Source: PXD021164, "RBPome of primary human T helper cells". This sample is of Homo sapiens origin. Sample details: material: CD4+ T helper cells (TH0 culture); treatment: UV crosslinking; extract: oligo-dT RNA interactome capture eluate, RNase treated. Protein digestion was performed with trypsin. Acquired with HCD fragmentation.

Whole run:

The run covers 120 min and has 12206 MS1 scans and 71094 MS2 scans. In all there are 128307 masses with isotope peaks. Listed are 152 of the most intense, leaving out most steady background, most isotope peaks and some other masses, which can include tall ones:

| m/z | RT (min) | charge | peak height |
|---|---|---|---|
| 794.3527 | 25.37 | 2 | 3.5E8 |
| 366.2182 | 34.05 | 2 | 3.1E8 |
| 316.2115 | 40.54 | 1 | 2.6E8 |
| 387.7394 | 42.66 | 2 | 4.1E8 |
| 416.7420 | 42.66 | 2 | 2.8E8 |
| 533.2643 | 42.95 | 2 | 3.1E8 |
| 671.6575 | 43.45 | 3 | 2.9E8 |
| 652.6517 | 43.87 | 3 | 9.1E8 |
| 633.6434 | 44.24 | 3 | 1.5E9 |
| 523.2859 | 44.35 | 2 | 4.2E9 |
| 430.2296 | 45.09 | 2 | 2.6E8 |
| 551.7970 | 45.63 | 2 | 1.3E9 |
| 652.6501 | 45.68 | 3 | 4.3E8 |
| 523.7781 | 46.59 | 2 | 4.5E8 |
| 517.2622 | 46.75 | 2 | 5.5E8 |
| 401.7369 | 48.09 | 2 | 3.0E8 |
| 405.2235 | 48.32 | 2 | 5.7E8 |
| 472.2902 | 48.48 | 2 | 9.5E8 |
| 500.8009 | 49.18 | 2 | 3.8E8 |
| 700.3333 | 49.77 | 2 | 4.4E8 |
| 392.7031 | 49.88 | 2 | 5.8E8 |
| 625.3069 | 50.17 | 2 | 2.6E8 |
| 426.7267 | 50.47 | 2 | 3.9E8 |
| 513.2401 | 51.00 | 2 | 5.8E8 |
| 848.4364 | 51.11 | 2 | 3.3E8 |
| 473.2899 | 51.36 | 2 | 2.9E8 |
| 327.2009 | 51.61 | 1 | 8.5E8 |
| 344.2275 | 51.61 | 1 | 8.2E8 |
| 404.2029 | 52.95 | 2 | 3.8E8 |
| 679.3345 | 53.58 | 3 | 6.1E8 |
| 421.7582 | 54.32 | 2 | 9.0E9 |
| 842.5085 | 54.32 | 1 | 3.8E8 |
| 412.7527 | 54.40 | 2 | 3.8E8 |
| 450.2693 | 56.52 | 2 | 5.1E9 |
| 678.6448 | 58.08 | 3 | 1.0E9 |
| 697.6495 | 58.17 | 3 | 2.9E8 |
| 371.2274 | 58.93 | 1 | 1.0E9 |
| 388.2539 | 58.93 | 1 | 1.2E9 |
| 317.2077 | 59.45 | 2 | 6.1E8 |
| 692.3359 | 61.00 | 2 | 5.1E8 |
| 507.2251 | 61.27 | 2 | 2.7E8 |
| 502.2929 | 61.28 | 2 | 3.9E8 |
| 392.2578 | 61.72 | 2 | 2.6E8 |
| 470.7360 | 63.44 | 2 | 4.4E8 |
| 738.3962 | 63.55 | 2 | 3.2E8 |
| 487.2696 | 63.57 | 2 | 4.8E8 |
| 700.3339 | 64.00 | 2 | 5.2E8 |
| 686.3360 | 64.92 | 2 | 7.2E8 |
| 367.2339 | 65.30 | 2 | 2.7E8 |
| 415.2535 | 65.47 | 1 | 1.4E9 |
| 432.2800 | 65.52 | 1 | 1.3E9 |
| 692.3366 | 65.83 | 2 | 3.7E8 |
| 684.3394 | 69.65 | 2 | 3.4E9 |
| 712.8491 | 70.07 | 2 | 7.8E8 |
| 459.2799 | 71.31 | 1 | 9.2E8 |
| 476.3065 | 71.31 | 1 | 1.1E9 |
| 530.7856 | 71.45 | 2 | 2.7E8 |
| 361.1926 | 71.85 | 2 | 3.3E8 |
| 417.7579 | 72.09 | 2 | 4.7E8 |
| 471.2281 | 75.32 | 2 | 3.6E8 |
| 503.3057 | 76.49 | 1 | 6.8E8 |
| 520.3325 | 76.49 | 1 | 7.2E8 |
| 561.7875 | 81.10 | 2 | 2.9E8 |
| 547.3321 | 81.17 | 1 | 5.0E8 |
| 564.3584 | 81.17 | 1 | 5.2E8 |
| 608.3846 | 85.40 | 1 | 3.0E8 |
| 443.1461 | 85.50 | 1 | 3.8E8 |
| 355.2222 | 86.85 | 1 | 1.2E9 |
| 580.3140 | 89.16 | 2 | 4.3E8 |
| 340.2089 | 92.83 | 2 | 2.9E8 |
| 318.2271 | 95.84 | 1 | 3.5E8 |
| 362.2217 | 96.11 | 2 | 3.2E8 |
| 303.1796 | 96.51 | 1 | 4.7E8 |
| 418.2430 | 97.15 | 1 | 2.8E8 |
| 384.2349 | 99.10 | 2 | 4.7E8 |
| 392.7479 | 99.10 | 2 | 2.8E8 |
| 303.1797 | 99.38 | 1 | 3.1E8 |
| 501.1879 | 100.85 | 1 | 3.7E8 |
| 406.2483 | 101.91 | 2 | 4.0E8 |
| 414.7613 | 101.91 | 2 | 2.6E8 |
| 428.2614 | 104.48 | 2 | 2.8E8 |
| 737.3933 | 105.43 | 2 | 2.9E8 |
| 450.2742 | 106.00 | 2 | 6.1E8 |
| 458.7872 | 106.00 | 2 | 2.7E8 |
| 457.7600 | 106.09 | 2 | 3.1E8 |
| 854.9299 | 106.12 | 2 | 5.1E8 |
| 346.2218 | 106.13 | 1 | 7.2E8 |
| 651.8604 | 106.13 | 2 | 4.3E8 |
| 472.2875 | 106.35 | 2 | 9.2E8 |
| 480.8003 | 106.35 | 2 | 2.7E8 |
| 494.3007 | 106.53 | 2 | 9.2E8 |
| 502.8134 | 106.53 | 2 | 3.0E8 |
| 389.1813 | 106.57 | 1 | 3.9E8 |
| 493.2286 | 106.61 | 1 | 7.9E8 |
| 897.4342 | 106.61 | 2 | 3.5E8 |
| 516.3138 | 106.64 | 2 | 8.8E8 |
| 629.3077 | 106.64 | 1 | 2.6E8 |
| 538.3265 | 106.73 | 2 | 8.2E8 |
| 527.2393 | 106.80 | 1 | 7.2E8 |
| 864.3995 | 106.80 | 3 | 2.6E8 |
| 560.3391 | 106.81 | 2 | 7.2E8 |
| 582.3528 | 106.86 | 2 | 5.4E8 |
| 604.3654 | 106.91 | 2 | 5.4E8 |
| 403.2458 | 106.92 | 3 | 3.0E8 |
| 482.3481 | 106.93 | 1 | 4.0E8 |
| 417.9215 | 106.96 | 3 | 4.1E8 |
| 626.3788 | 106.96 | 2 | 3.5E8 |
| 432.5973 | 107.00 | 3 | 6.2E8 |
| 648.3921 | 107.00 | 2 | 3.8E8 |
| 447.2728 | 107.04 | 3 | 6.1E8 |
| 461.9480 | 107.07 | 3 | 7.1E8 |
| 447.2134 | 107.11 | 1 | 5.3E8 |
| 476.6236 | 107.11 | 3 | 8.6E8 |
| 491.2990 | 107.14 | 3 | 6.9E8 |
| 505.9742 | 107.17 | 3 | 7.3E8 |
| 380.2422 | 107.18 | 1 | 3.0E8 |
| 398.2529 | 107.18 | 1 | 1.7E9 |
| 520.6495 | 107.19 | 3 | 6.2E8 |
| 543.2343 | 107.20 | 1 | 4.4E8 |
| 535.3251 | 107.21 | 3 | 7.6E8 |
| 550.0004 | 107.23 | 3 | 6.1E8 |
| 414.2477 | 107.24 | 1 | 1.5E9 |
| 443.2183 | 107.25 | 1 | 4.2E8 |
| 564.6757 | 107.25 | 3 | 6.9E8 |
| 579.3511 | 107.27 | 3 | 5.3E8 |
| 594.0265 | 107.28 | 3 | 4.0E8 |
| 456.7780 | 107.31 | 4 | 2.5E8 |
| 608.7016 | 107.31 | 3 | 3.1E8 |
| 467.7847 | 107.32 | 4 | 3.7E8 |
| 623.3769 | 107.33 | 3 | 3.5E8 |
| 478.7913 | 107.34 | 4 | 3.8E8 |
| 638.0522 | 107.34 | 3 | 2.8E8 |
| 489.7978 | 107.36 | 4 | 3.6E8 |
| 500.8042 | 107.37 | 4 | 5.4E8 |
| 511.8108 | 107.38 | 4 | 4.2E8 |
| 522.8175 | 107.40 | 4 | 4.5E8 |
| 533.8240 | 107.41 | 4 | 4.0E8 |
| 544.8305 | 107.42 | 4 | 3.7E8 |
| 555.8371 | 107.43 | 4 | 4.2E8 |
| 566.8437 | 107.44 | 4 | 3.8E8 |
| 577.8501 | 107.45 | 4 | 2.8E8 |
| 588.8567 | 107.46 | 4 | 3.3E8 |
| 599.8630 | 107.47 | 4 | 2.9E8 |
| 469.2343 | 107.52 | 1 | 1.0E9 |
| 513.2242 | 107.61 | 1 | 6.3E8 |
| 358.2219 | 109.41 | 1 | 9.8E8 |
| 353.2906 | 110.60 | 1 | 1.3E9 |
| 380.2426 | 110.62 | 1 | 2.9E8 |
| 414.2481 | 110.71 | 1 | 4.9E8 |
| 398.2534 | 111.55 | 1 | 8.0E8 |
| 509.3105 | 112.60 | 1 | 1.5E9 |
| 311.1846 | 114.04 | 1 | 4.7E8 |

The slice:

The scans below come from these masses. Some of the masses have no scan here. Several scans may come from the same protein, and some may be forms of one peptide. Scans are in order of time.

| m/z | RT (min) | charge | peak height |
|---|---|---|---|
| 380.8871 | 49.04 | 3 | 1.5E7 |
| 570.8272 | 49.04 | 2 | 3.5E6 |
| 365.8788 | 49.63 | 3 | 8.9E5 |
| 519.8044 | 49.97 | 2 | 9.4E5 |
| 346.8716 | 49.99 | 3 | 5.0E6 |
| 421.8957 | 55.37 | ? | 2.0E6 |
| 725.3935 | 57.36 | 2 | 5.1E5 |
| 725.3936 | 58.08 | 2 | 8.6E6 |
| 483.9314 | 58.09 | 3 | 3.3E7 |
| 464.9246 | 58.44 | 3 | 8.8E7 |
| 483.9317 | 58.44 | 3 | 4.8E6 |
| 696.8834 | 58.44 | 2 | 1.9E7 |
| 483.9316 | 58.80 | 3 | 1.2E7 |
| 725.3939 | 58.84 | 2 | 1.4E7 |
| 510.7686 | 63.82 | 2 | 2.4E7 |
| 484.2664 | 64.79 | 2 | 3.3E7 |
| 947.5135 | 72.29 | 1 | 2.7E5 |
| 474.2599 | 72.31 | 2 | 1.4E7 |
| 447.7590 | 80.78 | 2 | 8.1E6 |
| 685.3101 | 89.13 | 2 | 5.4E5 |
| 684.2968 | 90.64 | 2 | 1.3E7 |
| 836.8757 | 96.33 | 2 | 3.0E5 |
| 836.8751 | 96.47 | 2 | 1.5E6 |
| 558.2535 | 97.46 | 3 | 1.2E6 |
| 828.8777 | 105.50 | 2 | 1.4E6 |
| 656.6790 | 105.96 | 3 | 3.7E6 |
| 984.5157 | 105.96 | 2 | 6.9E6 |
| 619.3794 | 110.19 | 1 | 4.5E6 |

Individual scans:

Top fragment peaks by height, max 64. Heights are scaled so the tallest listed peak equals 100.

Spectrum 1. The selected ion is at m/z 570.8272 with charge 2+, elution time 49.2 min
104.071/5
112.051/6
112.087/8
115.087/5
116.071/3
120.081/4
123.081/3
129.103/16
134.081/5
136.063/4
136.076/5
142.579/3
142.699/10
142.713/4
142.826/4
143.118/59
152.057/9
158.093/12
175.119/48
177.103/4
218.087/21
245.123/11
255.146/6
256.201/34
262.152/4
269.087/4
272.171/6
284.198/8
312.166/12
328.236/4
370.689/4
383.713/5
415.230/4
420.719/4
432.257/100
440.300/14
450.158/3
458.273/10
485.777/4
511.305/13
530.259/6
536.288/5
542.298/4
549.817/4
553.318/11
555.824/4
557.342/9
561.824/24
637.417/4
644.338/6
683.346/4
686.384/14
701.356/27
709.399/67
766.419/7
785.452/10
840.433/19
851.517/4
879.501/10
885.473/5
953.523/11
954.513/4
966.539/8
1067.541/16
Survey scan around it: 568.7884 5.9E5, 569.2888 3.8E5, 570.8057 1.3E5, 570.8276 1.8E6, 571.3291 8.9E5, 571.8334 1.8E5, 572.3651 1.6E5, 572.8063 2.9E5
Sequence: (cam)-ILRGPDGLSR (85%)
From: CUGBP Elav-like family member 2 (CELF2, O95319) (or a close relative)
Fragment ions: 175.119 is y1 | 262.152 is y2 | 432.257 is y4 | 644.338 is y6 | 701.356 is y7 | 485.777 is y9^2+ | 284.198 is b2 | 440.300 is b3 | 709.399 is b6 | 766.419 is b7 | 383.713 is b7^2+ | 879.501 is b8 | 966.539 is b9 | 158.093 is y1-17 | 245.123 is y2-17 | 415.230 is y4-17 | 530.259 is y5-17 | 683.346 is y7-18 | 840.433 is y8-17 | 420.719 is y8-17^2+ | 953.523 is y9-17 | 143.118 is a1 | 256.201 is a2 | 561.824 is precursor-18^2+ | 112.087 is Imm-R-17

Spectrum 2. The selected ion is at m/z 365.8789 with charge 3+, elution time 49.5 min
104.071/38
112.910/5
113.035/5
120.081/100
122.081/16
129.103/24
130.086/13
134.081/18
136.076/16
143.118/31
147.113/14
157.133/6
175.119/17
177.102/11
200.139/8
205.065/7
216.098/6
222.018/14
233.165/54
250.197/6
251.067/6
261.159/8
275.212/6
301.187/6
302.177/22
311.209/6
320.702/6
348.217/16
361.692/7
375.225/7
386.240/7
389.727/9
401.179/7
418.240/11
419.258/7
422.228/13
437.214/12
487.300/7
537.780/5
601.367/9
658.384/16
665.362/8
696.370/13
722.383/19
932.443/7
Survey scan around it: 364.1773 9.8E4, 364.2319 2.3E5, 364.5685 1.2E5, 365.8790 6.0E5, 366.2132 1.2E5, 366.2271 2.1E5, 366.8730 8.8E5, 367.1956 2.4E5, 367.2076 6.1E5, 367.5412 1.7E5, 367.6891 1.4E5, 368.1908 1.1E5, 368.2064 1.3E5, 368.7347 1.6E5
Sequence: LFIGM(ox)VSK(cam)K (65%)
From: CUGBP Elav-like family member 2 (CELF2, O95319), if the peptide is right
Fragment ions: 147.113 is y1 | 419.258 is y3 | 665.362 is y5 | 722.383 is y6 | 361.692 is y6^2+ | 418.240 is y7^2+ | 261.159 is b2 | 129.103 is y1-18 | 130.086 is y1-17 | 601.367 is y5-64 | 658.384 is y6-64 | 386.240 is y7-64^2+ | 233.165 is a2 | 120.081 is Imm-F

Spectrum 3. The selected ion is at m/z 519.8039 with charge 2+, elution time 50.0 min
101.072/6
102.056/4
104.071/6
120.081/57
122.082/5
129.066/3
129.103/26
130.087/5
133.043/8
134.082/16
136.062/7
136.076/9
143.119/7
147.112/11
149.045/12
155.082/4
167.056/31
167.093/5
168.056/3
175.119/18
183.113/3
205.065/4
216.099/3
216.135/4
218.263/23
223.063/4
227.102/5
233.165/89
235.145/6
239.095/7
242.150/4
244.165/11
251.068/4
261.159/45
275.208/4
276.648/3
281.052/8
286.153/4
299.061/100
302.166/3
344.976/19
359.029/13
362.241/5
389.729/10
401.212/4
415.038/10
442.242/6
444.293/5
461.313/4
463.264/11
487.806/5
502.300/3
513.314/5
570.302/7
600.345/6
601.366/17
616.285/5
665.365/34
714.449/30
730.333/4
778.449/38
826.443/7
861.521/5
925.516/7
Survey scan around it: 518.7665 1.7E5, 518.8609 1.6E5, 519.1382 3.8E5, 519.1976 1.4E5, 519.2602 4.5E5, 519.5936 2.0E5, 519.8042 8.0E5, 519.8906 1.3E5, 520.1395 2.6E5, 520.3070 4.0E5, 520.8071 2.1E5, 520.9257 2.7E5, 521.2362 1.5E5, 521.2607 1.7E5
Sequence: LFIGM(ox)VSKK (99%)
From: CUGBP Elav-like family member 2 (CELF2, O95319)
Fragment ions: 147.112 is y1 | 275.208 is y2 | 362.241 is y3 | 461.313 is y4 | 665.365 is y6 | 778.449 is y7 | 389.729 is y7^2+ | 925.516 is y8 | 463.264 is y8^2+ | 261.159 is b2 | 129.103 is y1-18 | 130.087 is y1-17 | 601.366 is y6-64 | 714.449 is y7-64 | 861.521 is y8-64 | 233.165 is a2 | 487.806 is precursor-64^2+ | 120.081 is Imm-F

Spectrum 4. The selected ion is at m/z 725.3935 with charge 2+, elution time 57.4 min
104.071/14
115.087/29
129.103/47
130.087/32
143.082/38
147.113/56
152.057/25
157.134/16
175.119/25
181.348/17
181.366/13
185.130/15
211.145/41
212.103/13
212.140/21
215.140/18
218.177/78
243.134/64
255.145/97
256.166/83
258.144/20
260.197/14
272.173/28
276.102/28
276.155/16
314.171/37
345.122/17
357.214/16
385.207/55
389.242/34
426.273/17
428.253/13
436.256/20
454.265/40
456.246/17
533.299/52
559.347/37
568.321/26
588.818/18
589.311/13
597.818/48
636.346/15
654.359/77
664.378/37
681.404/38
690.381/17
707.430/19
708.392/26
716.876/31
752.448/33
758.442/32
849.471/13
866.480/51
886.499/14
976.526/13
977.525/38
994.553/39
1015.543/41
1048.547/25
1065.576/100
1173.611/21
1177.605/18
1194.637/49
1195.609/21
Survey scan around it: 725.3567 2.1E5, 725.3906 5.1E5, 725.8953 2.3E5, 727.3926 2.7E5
Sequence: AALEAQNALH(cam)NIK (75%)
From: CUGBP Elav-like family member 2 (CELF2, O95319), if the peptide is right
Fragment ions: 147.113 is y1 | 260.197 is y2 | 568.321 is y4 | 681.404 is y5 | 752.448 is y6 | 866.480 is y7 | 994.553 is y8 | 1065.576 is y9 | 533.299 is y9^2+ | 1194.637 is y10 | 597.818 is y10^2+ | 654.359 is y11^2+ | 143.082 is b2 | 256.166 is b3 | 385.207 is b4 | 456.246 is b5 | 129.103 is y1-18 | 130.087 is y1-17 | 357.214 is y3-17 | 664.378 is y5-17 | 849.471 is y7-17 | 977.525 is y8-17 | 1048.547 is y9-17 | 1177.605 is y10-17 | 588.818 is y10-18^2+ | 589.311 is y10-17^2+ | 115.087 is a2 | 428.253 is a5 | 716.876 is precursor-17^2+ | 157.134 is int AL-28 | 185.130 is int AL | 215.140 is int LE-28 | 243.134 is int LE | 314.171 is int ALE

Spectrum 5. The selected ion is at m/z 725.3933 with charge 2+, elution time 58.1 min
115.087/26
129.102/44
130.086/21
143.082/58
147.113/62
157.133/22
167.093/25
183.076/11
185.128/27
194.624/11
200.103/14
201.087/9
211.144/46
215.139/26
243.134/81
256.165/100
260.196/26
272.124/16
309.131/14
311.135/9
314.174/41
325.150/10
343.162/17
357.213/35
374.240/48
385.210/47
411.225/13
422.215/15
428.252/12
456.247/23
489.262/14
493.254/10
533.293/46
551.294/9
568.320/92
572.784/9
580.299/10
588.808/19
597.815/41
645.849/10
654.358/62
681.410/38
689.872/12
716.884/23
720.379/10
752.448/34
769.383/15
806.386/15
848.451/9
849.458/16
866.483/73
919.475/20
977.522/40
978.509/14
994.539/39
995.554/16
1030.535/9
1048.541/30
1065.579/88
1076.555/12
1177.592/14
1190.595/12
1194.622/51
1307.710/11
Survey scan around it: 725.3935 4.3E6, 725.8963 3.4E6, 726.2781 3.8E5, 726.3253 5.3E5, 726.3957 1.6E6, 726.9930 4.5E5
Sequence: AALEAQNALH(cam)NIK (90%)
From: CUGBP Elav-like family member 2 (CELF2, O95319)
Fragment ions: 147.113 is y1 | 260.196 is y2 | 374.240 is y3 | 568.320 is y4 | 681.410 is y5 | 752.448 is y6 | 866.483 is y7 | 994.539 is y8 | 1065.579 is y9 | 533.293 is y9^2+ | 1194.622 is y10 | 597.815 is y10^2+ | 1307.710 is y11 | 654.358 is y11^2+ | 689.872 is y12^2+ | 143.082 is b2 | 256.165 is b3 | 385.210 is b4 | 456.247 is b5 | 769.383 is b8 | 1076.555 is b10 | 1190.595 is b11 | 129.102 is y1-18 | 130.086 is y1-17 | 357.213 is y3-17 | 551.294 is y4-17 | 849.458 is y7-17 | 977.522 is y8-17 | 489.262 is y8-17^2+ | 1048.541 is y9-17 | 1177.592 is y10-17 | 588.808 is y10-18^2+ | 645.849 is y11-17^2+ | 115.087 is a2 | 428.252 is a5 | 716.884 is precursor-17^2+ | 157.133 is int AL-28 | 183.076 is int EA-18 | 185.128 is int AL | 200.103 is int AQ | 201.087 is int EA | 215.139 is int LE-28 | 243.134 is int LE | 309.131 is int H(cam)N | 314.174 is int ALE | 422.215 is int LH(cam)N | 493.254 is int NALH(cam)

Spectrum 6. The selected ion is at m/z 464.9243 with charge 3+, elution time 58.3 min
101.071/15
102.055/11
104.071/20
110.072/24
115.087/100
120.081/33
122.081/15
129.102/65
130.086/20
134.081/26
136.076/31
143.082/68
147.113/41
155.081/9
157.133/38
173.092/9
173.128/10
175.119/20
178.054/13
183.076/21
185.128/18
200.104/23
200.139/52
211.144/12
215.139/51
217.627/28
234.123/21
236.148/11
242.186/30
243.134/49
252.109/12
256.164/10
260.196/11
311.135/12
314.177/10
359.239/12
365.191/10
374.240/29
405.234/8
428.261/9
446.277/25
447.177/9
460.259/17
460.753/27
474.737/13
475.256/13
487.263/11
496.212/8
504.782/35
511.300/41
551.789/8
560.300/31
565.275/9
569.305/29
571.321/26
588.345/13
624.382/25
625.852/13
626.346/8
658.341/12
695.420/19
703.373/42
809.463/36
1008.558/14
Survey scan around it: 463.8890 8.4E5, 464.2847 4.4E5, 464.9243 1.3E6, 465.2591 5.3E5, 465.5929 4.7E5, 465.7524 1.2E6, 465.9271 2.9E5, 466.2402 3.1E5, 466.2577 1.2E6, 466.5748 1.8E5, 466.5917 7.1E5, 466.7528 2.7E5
Relative to scan 5, the neutral mass is about 57.02 Da lighter. Recurring here: that scan's b2, b3, y1, y2 and y3. Moved by the same mass: that scan's y4 to 511.300, y5 to 624.382, y6 to 695.420, y7 to 809.463, y9 to 1008.558.
Sequence: AALEAQNALHNIK (99%)
From: CUGBP Elav-like family member 2 (CELF2, O95319)
Fragment ions: 147.113 is y1 | 260.196 is y2 | 374.240 is y3 | 511.300 is y4 | 624.382 is y5 | 695.420 is y6 | 809.463 is y7 | 405.234 is y7^2+ | 1008.558 is y9 | 504.782 is y9^2+ | 569.305 is y10^2+ | 625.852 is y11^2+ | 143.082 is b2 | 256.164 is b3 | 129.102 is y1-18 | 130.086 is y1-17 | 242.186 is y2-18 | 460.753 is y8-17^2+ | 560.300 is y10-18^2+ | 115.087 is a2 | 365.191 is int LHN | 101.071 is Imm-Q | 102.055 is Imm-E | 110.072 is Imm-H

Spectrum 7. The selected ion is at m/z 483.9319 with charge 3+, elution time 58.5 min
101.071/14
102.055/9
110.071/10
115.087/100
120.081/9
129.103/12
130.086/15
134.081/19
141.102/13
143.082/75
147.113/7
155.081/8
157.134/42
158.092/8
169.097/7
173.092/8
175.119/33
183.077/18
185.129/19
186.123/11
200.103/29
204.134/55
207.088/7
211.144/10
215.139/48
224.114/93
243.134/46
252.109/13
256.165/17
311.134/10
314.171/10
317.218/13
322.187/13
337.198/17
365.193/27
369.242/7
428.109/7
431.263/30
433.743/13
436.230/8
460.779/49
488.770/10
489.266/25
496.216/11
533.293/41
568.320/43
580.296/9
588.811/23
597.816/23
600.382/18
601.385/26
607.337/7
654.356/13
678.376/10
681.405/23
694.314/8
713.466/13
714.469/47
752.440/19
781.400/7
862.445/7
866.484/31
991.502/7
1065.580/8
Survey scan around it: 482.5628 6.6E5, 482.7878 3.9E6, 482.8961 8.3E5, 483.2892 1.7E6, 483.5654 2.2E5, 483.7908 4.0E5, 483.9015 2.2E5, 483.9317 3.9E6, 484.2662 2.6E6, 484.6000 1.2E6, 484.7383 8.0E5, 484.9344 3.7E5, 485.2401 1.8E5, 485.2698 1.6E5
The same neutral mass and time as scan 5, whose y4, y5, y6, y7, y9, y9^2+, y10^2+ and y11^2+ recur. So this is probably the same peptide, although on its own this scan gives no match.
Sequence: no confident match

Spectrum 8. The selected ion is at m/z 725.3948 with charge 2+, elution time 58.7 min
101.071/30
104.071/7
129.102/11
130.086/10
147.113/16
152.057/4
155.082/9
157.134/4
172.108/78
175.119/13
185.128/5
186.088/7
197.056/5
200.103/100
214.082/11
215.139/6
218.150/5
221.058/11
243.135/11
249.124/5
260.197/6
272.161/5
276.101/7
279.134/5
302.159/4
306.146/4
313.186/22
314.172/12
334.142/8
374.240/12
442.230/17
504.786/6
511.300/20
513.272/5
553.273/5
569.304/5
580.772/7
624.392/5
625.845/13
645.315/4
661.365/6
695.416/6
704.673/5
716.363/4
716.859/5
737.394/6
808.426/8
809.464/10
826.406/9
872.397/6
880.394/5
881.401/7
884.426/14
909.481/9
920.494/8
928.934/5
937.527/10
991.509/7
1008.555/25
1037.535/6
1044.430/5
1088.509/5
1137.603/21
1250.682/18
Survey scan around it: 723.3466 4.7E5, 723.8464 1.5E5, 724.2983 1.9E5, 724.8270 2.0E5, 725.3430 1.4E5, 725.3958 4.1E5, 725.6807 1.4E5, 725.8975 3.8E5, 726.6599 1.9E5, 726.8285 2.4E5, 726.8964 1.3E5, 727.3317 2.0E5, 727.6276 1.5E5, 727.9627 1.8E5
Same precursor as scan 5. A modification may sit on another residue here, which would move the fragments between the two sites. Recurring here: that scan's y1, y2 and y3.
Sequence: (cam)-AALEAQNALHNIK (85%)
From: CUGBP Elav-like family member 2 (CELF2, O95319)
Fragment ions: 147.113 is y1 | 260.197 is y2 | 374.240 is y3 | 511.300 is y4 | 695.416 is y6 | 809.464 is y7 | 937.527 is y8 | 1008.555 is y9 | 504.786 is y9^2+ | 1137.603 is y10 | 569.304 is y10^2+ | 1250.682 is y11 | 625.845 is y11^2+ | 661.365 is y12^2+ | 200.103 is b2 | 313.186 is b3 | 442.230 is b4 | 513.272 is b5 | 826.406 is b8 | 129.102 is y1-18 | 130.086 is y1-17 | 920.494 is y8-17 | 101.071 is a1 | 172.108 is a2 | 157.134 is int AL-28 | 185.128 is int AL | 186.088 is int NA | 215.139 is int LE-28 | 243.135 is int LE | 314.172 is int ALE

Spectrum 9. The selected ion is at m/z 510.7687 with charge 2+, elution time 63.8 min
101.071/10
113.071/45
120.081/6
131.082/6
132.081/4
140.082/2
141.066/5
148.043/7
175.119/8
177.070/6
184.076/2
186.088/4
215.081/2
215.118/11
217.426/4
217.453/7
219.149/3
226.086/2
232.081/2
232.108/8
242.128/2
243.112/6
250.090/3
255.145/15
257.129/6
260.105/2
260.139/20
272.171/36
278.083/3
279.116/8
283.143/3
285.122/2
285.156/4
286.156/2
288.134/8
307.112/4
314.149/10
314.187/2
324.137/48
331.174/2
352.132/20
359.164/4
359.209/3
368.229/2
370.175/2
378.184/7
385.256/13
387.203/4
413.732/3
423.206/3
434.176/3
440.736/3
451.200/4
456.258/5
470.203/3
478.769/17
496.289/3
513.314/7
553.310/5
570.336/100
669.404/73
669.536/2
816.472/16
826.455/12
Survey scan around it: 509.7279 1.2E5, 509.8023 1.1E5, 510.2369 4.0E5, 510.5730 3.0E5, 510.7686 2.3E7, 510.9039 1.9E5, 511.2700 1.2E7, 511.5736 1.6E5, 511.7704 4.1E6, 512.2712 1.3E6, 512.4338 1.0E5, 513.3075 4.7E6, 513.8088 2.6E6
Sequence: (cam)-M(ox)FVGQIPR (90%)
From: CUGBP Elav-like family member 2 (CELF2, O95319)
Fragment ions: 175.119 is y1 | 272.171 is y2 | 385.256 is y3 | 513.314 is y4 | 570.336 is y5 | 669.404 is y6 | 816.472 is y7 | 352.132 is b2 | 451.200 is b3 | 255.145 is y2-17 | 368.229 is y3-17 | 496.289 is y4-17 | 553.310 is y5-17 | 288.134 is b2-64 | 387.203 is b3-64 | 177.070 is a1 | 324.137 is a2 | 423.206 is a3 | 478.769 is precursor-64^2+ | 186.088 is int GQ | 285.156 is int VGQ | 101.071 is Imm-Q | 120.081 is Imm-F

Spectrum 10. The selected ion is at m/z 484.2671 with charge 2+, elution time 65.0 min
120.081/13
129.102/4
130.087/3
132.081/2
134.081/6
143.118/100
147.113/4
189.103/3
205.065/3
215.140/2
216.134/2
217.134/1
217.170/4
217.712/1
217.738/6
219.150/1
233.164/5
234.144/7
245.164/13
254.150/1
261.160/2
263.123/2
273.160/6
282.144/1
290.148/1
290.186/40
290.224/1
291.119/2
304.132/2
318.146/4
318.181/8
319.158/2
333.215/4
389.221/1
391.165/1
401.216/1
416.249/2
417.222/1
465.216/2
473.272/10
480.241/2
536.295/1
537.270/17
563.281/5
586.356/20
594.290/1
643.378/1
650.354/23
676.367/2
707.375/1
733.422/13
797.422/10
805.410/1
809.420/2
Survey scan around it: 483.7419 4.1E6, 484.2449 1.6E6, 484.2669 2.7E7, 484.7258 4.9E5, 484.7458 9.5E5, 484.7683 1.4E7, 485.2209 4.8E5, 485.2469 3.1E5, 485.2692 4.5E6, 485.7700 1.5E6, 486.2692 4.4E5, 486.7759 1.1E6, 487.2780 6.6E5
Sequence: (cam)-LFIGM(ox)VSK (90%)
From: CUGBP Elav-like family member 2 (CELF2, O95319)
Fragment ions: 147.113 is y1 | 234.144 is y2 | 333.215 is y3 | 537.270 is y5 | 650.354 is y6 | 797.422 is y7 | 318.181 is b2 | 129.102 is y1-18 | 130.087 is y1-17 | 216.134 is y2-18 | 416.249 is y4-64 | 473.272 is y5-64 | 586.356 is y6-64 | 733.422 is y7-64 | 143.118 is a1 | 290.186 is a2 | 205.065 is int GM(ox) | 233.164 is int FI-28 | 261.160 is int FI | 304.132 is int GM(ox)V | 318.146 is int IGM(ox) | 391.165 is int GM(ox)VS | 465.216 is int FIGM(ox) | 120.081 is Imm-F

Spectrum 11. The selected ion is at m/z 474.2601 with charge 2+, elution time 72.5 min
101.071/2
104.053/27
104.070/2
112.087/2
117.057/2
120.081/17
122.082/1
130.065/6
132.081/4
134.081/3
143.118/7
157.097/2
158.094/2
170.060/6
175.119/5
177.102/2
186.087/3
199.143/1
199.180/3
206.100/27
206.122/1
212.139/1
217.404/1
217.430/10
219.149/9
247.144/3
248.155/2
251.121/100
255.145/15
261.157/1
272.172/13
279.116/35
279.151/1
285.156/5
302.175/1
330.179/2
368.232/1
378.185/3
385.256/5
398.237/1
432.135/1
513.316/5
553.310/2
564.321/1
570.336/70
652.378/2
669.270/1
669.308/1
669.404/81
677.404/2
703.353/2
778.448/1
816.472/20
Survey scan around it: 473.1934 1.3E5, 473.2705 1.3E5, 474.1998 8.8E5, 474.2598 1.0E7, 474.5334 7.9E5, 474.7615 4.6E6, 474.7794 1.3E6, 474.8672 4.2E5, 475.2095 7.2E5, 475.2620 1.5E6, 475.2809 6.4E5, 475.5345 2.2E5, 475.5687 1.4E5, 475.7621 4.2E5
Against scan 9, this peptide measures about 73.02 Da lighter. Recurring here: scan 9's y1, y2, y3, y4, y5, y6 and y7. Shifted by that mass: that scan's b2 to 279.116, b3 to 378.185.
Sequence: MFVGQIPR (99%)
From: CUGBP Elav-like family member 2 (CELF2, O95319)
Fragment ions: 175.119 is y1 | 272.172 is y2 | 385.256 is y3 | 513.316 is y4 | 570.336 is y5 | 669.404 is y6 | 816.472 is y7 | 279.116 is b2 | 378.185 is b3 | 158.094 is y1-17 | 255.145 is y2-17 | 368.232 is y3-17 | 553.310 is y5-17 | 652.378 is y6-17 | 251.121 is a2 | 157.097 is int VG | 186.087 is int GQ | 219.149 is int FV-28 | 247.144 is int FV | 285.156 is int VGQ | 398.237 is int VGQI | 101.071 is Imm-Q | 104.053 is Imm-M | 112.087 is Imm-R-17 | 120.081 is Imm-F

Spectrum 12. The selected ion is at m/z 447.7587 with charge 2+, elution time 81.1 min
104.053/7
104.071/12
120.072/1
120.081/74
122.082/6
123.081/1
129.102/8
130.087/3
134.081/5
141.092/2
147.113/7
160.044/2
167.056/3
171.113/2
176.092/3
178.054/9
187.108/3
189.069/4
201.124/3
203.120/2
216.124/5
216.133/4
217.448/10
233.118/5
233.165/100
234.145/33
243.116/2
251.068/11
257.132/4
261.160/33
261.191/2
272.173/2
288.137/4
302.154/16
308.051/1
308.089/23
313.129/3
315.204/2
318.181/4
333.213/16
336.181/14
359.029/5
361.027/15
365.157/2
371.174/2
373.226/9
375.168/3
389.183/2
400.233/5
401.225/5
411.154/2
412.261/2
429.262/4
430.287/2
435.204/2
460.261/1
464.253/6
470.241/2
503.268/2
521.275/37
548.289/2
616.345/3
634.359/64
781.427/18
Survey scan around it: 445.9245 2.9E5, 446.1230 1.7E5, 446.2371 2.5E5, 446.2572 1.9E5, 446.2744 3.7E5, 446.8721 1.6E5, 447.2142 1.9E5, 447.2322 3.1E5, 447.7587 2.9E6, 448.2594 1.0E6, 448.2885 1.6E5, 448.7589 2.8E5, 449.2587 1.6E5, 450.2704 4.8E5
Relative to scan 10, the neutral mass is about 73.02 Da lighter. Recurring here: scan 10's y1, y2 and y3. Moved by the same mass: scan 10's y5 to 464.253 (y4 here).
Sequence: LFIGMVSK (99%)
From: CUGBP Elav-like family member 2 (CELF2, O95319)
Fragment ions: 147.113 is y1 | 234.145 is y2 | 333.213 is y3 | 464.253 is y4 | 521.275 is y5 | 634.359 is y6 | 781.427 is y7 | 261.160 is b2 | 129.102 is y1-18 | 130.087 is y1-17 | 216.133 is y2-18 | 315.204 is y3-18 | 503.268 is y5-18 | 616.345 is y6-18 | 233.165 is a2 | 171.113 is int IG | 187.108 is int VS | 189.069 is int GM | 288.137 is int GMV | 302.154 is int IGM | 318.181 is int FIG | 375.168 is int GMVS | 104.053 is Imm-M | 120.081 is Imm-F

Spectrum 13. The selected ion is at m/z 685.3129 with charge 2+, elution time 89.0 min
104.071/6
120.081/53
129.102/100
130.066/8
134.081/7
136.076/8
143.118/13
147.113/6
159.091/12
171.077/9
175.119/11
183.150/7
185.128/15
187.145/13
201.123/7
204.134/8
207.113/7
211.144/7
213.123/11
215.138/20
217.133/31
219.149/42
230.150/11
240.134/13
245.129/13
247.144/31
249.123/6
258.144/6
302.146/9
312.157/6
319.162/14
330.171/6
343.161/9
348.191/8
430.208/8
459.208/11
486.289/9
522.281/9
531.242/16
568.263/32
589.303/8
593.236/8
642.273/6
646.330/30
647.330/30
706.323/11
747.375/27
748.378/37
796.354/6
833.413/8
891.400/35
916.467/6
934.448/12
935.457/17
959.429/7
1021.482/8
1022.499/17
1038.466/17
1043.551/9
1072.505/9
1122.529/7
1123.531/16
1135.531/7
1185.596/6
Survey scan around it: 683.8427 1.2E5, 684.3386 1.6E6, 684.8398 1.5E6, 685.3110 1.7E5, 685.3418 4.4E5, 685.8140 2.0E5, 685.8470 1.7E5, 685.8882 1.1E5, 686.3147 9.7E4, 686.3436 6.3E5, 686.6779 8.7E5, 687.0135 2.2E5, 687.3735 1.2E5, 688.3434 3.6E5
Sequence: FSPFGQIEEC(cam)R (99%)
From: CUGBP Elav-like family member 2 (CELF2, O95319)
Fragment ions: 175.119 is y1 | 593.236 is y4 | 706.323 is y5 | 891.400 is y7 | 1038.466 is y8 | 1135.531 is y9 | 568.263 is y9^2+ | 207.113 is a2 | 120.081 is Imm-F

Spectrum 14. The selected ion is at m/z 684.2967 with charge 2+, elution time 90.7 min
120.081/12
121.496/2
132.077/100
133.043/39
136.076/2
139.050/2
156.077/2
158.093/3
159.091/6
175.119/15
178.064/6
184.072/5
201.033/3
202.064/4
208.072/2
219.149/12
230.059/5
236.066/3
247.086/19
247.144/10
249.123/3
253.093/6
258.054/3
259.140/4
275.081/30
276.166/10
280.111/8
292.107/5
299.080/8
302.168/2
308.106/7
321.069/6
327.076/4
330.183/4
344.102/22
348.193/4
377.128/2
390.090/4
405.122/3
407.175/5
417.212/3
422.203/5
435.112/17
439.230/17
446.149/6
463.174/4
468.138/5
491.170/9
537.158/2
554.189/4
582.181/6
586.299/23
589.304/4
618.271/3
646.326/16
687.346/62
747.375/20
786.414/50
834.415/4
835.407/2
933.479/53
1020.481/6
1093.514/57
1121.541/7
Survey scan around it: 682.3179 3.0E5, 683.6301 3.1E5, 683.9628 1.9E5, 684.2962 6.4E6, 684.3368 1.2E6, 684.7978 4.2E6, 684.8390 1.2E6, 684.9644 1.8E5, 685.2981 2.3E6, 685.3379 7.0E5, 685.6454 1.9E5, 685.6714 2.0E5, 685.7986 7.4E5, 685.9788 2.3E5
Sequence: (cam)-GC(cam)C(cam)FVTFYTR (85%)
From: CUGBP Elav-like family member 2 (CELF2, O95319) (or a close relative)
Fragment ions: 175.119 is y1 | 276.166 is y2 | 439.230 is y3 | 586.299 is y4 | 687.346 is y5 | 786.414 is y6 | 933.479 is y7 | 1093.514 is y8 | 275.081 is b2 | 435.112 is b3 | 582.181 is b4 | 158.093 is y1-17 | 259.140 is y2-17 | 422.203 is y3-17 | 618.271 is y9-18^2+ | 247.086 is a2 | 219.149 is int FV-28 | 247.144 is int FV | 249.123 is int TF | 280.111 is int C(cam)F-28 | 308.106 is int C(cam)F | 321.069 is int C(cam)C(cam) | 330.183 is int FVT-18 | 348.193 is int FVT | 407.175 is int C(cam)FV | 468.138 is int C(cam)C(cam)F | 120.081 is Imm-F | 133.043 is Imm-C(cam) | 136.076 is Imm-Y

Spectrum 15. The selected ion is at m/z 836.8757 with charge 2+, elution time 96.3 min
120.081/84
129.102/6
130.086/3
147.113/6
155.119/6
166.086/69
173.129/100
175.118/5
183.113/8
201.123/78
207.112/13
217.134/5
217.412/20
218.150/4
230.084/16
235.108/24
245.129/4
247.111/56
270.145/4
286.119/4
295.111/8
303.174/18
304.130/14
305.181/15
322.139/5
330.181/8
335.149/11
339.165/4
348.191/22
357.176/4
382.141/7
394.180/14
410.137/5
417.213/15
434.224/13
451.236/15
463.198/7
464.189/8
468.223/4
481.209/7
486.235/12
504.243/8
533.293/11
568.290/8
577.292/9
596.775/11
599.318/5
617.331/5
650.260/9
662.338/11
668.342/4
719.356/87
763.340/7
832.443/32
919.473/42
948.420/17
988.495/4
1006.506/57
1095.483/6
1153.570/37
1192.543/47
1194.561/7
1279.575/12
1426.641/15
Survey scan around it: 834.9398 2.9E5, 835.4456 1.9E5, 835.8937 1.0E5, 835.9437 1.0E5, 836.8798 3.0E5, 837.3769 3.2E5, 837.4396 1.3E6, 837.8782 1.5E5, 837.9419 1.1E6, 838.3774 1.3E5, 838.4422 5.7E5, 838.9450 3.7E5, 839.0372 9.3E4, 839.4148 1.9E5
Sequence: VM(ox)FSPFGQIE(cam)EC(cam)R (70%)
From: CUGBP Elav-like family member 2 (CELF2, O95319), if the peptide is right
Fragment ions: 175.118 is y1 | 335.149 is y2 | 464.189 is y3 | 650.260 is y4 | 763.340 is y5 | 948.420 is y7 | 1095.483 is y8 | 1192.543 is y9 | 596.775 is y9^2+ | 1279.575 is y10 | 1426.641 is y11 | 247.111 is b2 | 394.180 is b3 | 481.209 is b4 | 183.113 is b2-64 | 330.181 is b3-64 | 417.213 is b4-64 | 463.198 is b4-18 | 382.141 is int M(ox)FS | 120.081 is Imm-F

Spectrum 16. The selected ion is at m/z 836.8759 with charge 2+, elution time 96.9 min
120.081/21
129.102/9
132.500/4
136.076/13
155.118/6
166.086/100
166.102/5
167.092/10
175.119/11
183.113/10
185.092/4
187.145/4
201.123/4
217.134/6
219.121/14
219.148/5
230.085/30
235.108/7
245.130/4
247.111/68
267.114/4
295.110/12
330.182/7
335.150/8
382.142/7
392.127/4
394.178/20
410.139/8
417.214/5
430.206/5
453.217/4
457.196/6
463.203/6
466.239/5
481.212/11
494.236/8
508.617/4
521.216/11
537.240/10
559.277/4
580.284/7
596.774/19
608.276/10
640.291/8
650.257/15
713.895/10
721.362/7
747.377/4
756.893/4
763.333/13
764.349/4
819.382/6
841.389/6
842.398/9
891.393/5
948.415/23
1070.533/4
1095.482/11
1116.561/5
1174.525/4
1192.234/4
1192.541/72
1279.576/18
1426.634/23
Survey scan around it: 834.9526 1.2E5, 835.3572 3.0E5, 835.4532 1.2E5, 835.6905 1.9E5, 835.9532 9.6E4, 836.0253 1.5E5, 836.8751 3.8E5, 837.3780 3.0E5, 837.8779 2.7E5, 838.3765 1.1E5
Sequence: VM(ox)FSPFGQIEE(cam)C(cam)R (70%)
From: CUGBP Elav-like family member 2 (CELF2, O95319), if the peptide is right
Fragment ions: 175.119 is y1 | 335.150 is y2 | 521.216 is y3 | 650.257 is y4 | 763.333 is y5 | 891.393 is y6 | 948.415 is y7 | 1095.482 is y8 | 1192.541 is y9 | 596.774 is y9^2+ | 1279.576 is y10 | 640.291 is y10^2+ | 1426.634 is y11 | 247.111 is b2 | 394.178 is b3 | 481.212 is b4 | 1174.525 is y9-18 | 183.113 is b2-64 | 330.182 is b3-64 | 417.214 is b4-64 | 463.203 is b4-18 | 764.349 is b7-18 | 453.217 is a4 | 185.092 is int SP | 217.134 is int PF-28 | 235.108 is int FS | 245.130 is int PF | 267.114 is int M(ox)F-28 | 295.110 is int M(ox)F | 382.142 is int M(ox)FS | 430.206 is int PFGQ | 120.081 is Imm-F

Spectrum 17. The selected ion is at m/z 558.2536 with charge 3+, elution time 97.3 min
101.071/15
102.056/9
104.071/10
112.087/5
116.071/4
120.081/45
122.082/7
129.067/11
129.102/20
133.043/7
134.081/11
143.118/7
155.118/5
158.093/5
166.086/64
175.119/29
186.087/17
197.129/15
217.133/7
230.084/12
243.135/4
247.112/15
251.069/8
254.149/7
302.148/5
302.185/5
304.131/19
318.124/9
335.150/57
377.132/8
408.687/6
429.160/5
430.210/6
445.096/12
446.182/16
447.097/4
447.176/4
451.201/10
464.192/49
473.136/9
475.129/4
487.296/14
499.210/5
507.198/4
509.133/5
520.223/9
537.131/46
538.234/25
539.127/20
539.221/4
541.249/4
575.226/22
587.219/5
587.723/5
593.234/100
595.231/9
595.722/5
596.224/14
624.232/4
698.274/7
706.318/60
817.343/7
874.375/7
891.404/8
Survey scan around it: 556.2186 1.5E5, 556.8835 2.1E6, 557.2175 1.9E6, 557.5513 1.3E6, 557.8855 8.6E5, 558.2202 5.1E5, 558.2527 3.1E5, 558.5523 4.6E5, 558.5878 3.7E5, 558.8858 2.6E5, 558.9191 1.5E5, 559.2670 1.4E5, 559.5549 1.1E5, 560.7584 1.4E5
Compared with scan 13, the neutral mass is about 303.13 Da heavier. Shared peaks include that scan's y1, y4, y5 and y7.
Sequence: (cam)-VM(ox)FSPFGQIEEC(cam)R (65%)
From: CUGBP Elav-like family member 2 (CELF2, O95319), if the peptide is right
Fragment ions: 175.119 is y1 | 335.150 is y2 | 464.192 is y3 | 593.234 is y4 | 706.318 is y5 | 891.404 is y7 | 304.131 is b2 | 451.201 is b3 | 538.234 is b4 | 158.093 is y1-17 | 318.124 is y2-17 | 446.182 is y3-18 | 575.226 is y4-18 | 817.343 is y6-17 | 408.687 is y6-18^2+ | 874.375 is y7-17 | 520.223 is b4-18 | 129.102 is a1 | 186.087 is int GQ | 243.135 is int IE | 302.148 is int PFG | 430.210 is int PFGQ | 101.071 is Imm-Q | 102.056 is Imm-E | 112.087 is Imm-R-17 | 120.081 is Imm-F | 133.043 is Imm-C(cam)

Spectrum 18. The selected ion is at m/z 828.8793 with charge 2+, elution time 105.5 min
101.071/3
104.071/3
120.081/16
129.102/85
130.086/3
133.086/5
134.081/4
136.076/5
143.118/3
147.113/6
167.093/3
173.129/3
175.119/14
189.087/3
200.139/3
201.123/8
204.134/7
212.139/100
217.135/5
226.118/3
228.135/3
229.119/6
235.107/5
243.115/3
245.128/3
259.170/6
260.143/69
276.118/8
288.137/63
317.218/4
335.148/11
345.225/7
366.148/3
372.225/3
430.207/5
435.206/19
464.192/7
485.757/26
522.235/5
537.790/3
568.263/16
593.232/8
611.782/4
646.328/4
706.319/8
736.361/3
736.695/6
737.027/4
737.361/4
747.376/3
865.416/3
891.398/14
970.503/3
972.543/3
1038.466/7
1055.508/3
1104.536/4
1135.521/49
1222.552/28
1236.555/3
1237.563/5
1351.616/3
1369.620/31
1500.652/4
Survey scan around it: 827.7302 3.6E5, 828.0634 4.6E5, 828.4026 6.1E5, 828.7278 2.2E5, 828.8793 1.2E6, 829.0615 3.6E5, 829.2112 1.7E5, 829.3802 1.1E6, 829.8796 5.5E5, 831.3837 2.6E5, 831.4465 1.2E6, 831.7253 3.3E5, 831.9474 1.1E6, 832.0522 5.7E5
Relative to scan 13, this peptide measures about 287.13 Da heavier. The peaks in common include scan 13's y1, y4, y5, y7, y8, y9 and y9^2+.
Sequence: (cam)-VMFSPFGQIEEC(cam)R (80%)
From: CUGBP Elav-like family member 2 (CELF2, O95319), if the peptide is right
Fragment ions: 175.119 is y1 | 335.148 is y2 | 464.192 is y3 | 593.232 is y4 | 706.319 is y5 | 891.398 is y7 | 1038.466 is y8 | 1135.521 is y9 | 568.263 is y9^2+ | 1222.552 is y10 | 611.782 is y10^2+ | 1369.620 is y11 | 1500.652 is y12 | 288.137 is b2 | 435.206 is b3 | 522.235 is b4 | 1351.616 is y11-18 | 129.102 is a1 | 260.143 is a2 | 217.135 is int PF-28 | 235.107 is int FS | 245.128 is int PF | 366.148 is int MFS | 430.207 is int PFGQ | 101.071 is Imm-Q | 120.081 is Imm-F

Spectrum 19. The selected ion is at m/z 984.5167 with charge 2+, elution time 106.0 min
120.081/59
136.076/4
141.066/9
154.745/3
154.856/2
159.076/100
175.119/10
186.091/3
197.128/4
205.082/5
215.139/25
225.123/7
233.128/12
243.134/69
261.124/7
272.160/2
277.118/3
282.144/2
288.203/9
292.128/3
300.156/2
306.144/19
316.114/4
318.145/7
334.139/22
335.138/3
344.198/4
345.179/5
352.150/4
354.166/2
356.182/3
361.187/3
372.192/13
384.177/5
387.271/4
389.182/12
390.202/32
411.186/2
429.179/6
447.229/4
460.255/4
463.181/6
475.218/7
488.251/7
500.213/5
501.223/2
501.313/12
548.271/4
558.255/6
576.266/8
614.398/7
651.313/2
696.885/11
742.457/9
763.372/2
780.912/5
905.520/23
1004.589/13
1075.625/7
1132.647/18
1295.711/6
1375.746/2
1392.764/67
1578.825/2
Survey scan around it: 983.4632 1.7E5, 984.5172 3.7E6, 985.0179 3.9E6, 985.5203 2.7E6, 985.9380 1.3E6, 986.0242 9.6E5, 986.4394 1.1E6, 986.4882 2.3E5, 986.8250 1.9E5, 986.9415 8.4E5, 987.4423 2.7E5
Sequence: ELFE(cam)PYGAVYQINVLR (90%)
From: CUGBP Elav-like family member 2 (CELF2, O95319)
Fragment ions: 175.119 is y1 | 288.203 is y2 | 387.271 is y3 | 501.313 is y4 | 614.398 is y5 | 742.457 is y6 | 905.520 is y7 | 1004.589 is y8 | 1075.625 is y9 | 1132.647 is y10 | 1295.711 is y11 | 1392.764 is y12 | 696.885 is y12^2+ | 1578.825 is y13 | 243.134 is b2 | 390.202 is b3 | 576.266 is b4 | 1375.746 is y12-17 | 780.912 is y13-18^2+ | 225.123 is b2-18 | 372.192 is b3-18 | 558.255 is b4-18 | 215.139 is a2 | 548.271 is a4 | 233.128 is int PY-28 | 261.124 is int PY | 292.128 is int YQ | 306.144 is int FE(cam)-28 | 318.145 is int PYG | 334.139 is int FE(cam) | 389.182 is int PYGA | 488.251 is int PYGAV | 651.313 is int PYGAVY | 120.081 is Imm-F | 136.076 is Imm-Y

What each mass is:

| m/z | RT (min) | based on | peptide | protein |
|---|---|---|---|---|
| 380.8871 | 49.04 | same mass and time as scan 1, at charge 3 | (cam)-ILRGPDGLSR | CELF2 (or a close relative) |
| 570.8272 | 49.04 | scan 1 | (cam)-ILRGPDGLSR | CELF2 (or a close relative) |
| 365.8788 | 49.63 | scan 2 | LFIGM(ox)VSK(cam)K (uncertain) | CELF2, if the peptide is right |
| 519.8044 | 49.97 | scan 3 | LFIGM(ox)VSKK | CELF2 |
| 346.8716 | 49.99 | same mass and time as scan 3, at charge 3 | LFIGM(ox)VSKK | CELF2 |
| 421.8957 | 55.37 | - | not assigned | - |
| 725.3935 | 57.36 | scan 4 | AALEAQNALH(cam)NIK (uncertain) | CELF2, if the peptide is right |
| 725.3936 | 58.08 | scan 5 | AALEAQNALH(cam)NIK | CELF2 |
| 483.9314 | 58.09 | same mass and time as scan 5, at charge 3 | AALEAQNALH(cam)NIK | CELF2 |
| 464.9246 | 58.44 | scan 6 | AALEAQNALHNIK | CELF2 |
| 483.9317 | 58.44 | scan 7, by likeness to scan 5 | AALEAQNALH(cam)NIK | CELF2 |
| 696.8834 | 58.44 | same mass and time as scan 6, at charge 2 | AALEAQNALHNIK | CELF2 |
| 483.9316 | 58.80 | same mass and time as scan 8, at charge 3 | (cam)-AALEAQNALHNIK | CELF2 |
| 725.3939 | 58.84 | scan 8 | (cam)-AALEAQNALHNIK | CELF2 |
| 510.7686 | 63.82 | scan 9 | (cam)-M(ox)FVGQIPR | CELF2 |
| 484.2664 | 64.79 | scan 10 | (cam)-LFIGM(ox)VSK | CELF2 |
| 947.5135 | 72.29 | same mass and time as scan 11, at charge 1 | MFVGQIPR | CELF2 |
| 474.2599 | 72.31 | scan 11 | MFVGQIPR | CELF2 |
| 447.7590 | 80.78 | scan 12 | LFIGMVSK | CELF2 |
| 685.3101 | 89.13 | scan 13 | FSPFGQIEEC(cam)R | CELF2 |
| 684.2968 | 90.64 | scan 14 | (cam)-GC(cam)C(cam)FVTFYTR | CELF2 (or a close relative) |
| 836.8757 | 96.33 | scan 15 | VM(ox)FSPFGQIE(cam)EC(cam)R (uncertain) | CELF2, if the peptide is right |
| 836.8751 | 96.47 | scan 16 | VM(ox)FSPFGQIEE(cam)C(cam)R (uncertain) | CELF2, if the peptide is right |
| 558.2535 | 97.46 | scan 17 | (cam)-VM(ox)FSPFGQIEEC(cam)R (uncertain) | CELF2, if the peptide is right |
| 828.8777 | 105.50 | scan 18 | (cam)-VMFSPFGQIEEC(cam)R (uncertain) | CELF2, if the peptide is right |
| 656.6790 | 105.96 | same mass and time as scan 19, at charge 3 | ELFE(cam)PYGAVYQINVLR | CELF2 |
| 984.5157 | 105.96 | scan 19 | ELFE(cam)PYGAVYQINVLR | CELF2 |
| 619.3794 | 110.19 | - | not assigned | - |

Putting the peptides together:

- Scans 1, 3, 5, 6, 8, 9, 10, 11, 12, 13, 14 and 19: 8 peptides of CUGBP Elav-like family member 2 (CELF2, O95319). These scans cover residues 42-49, 58-73, 84-93, 95-107, 134-142 and 152-172 of its 508 residues. 2 of the peptides could also come from a close relative. Scans 2, 4, 15, 16, 17 and 18 may belong here too.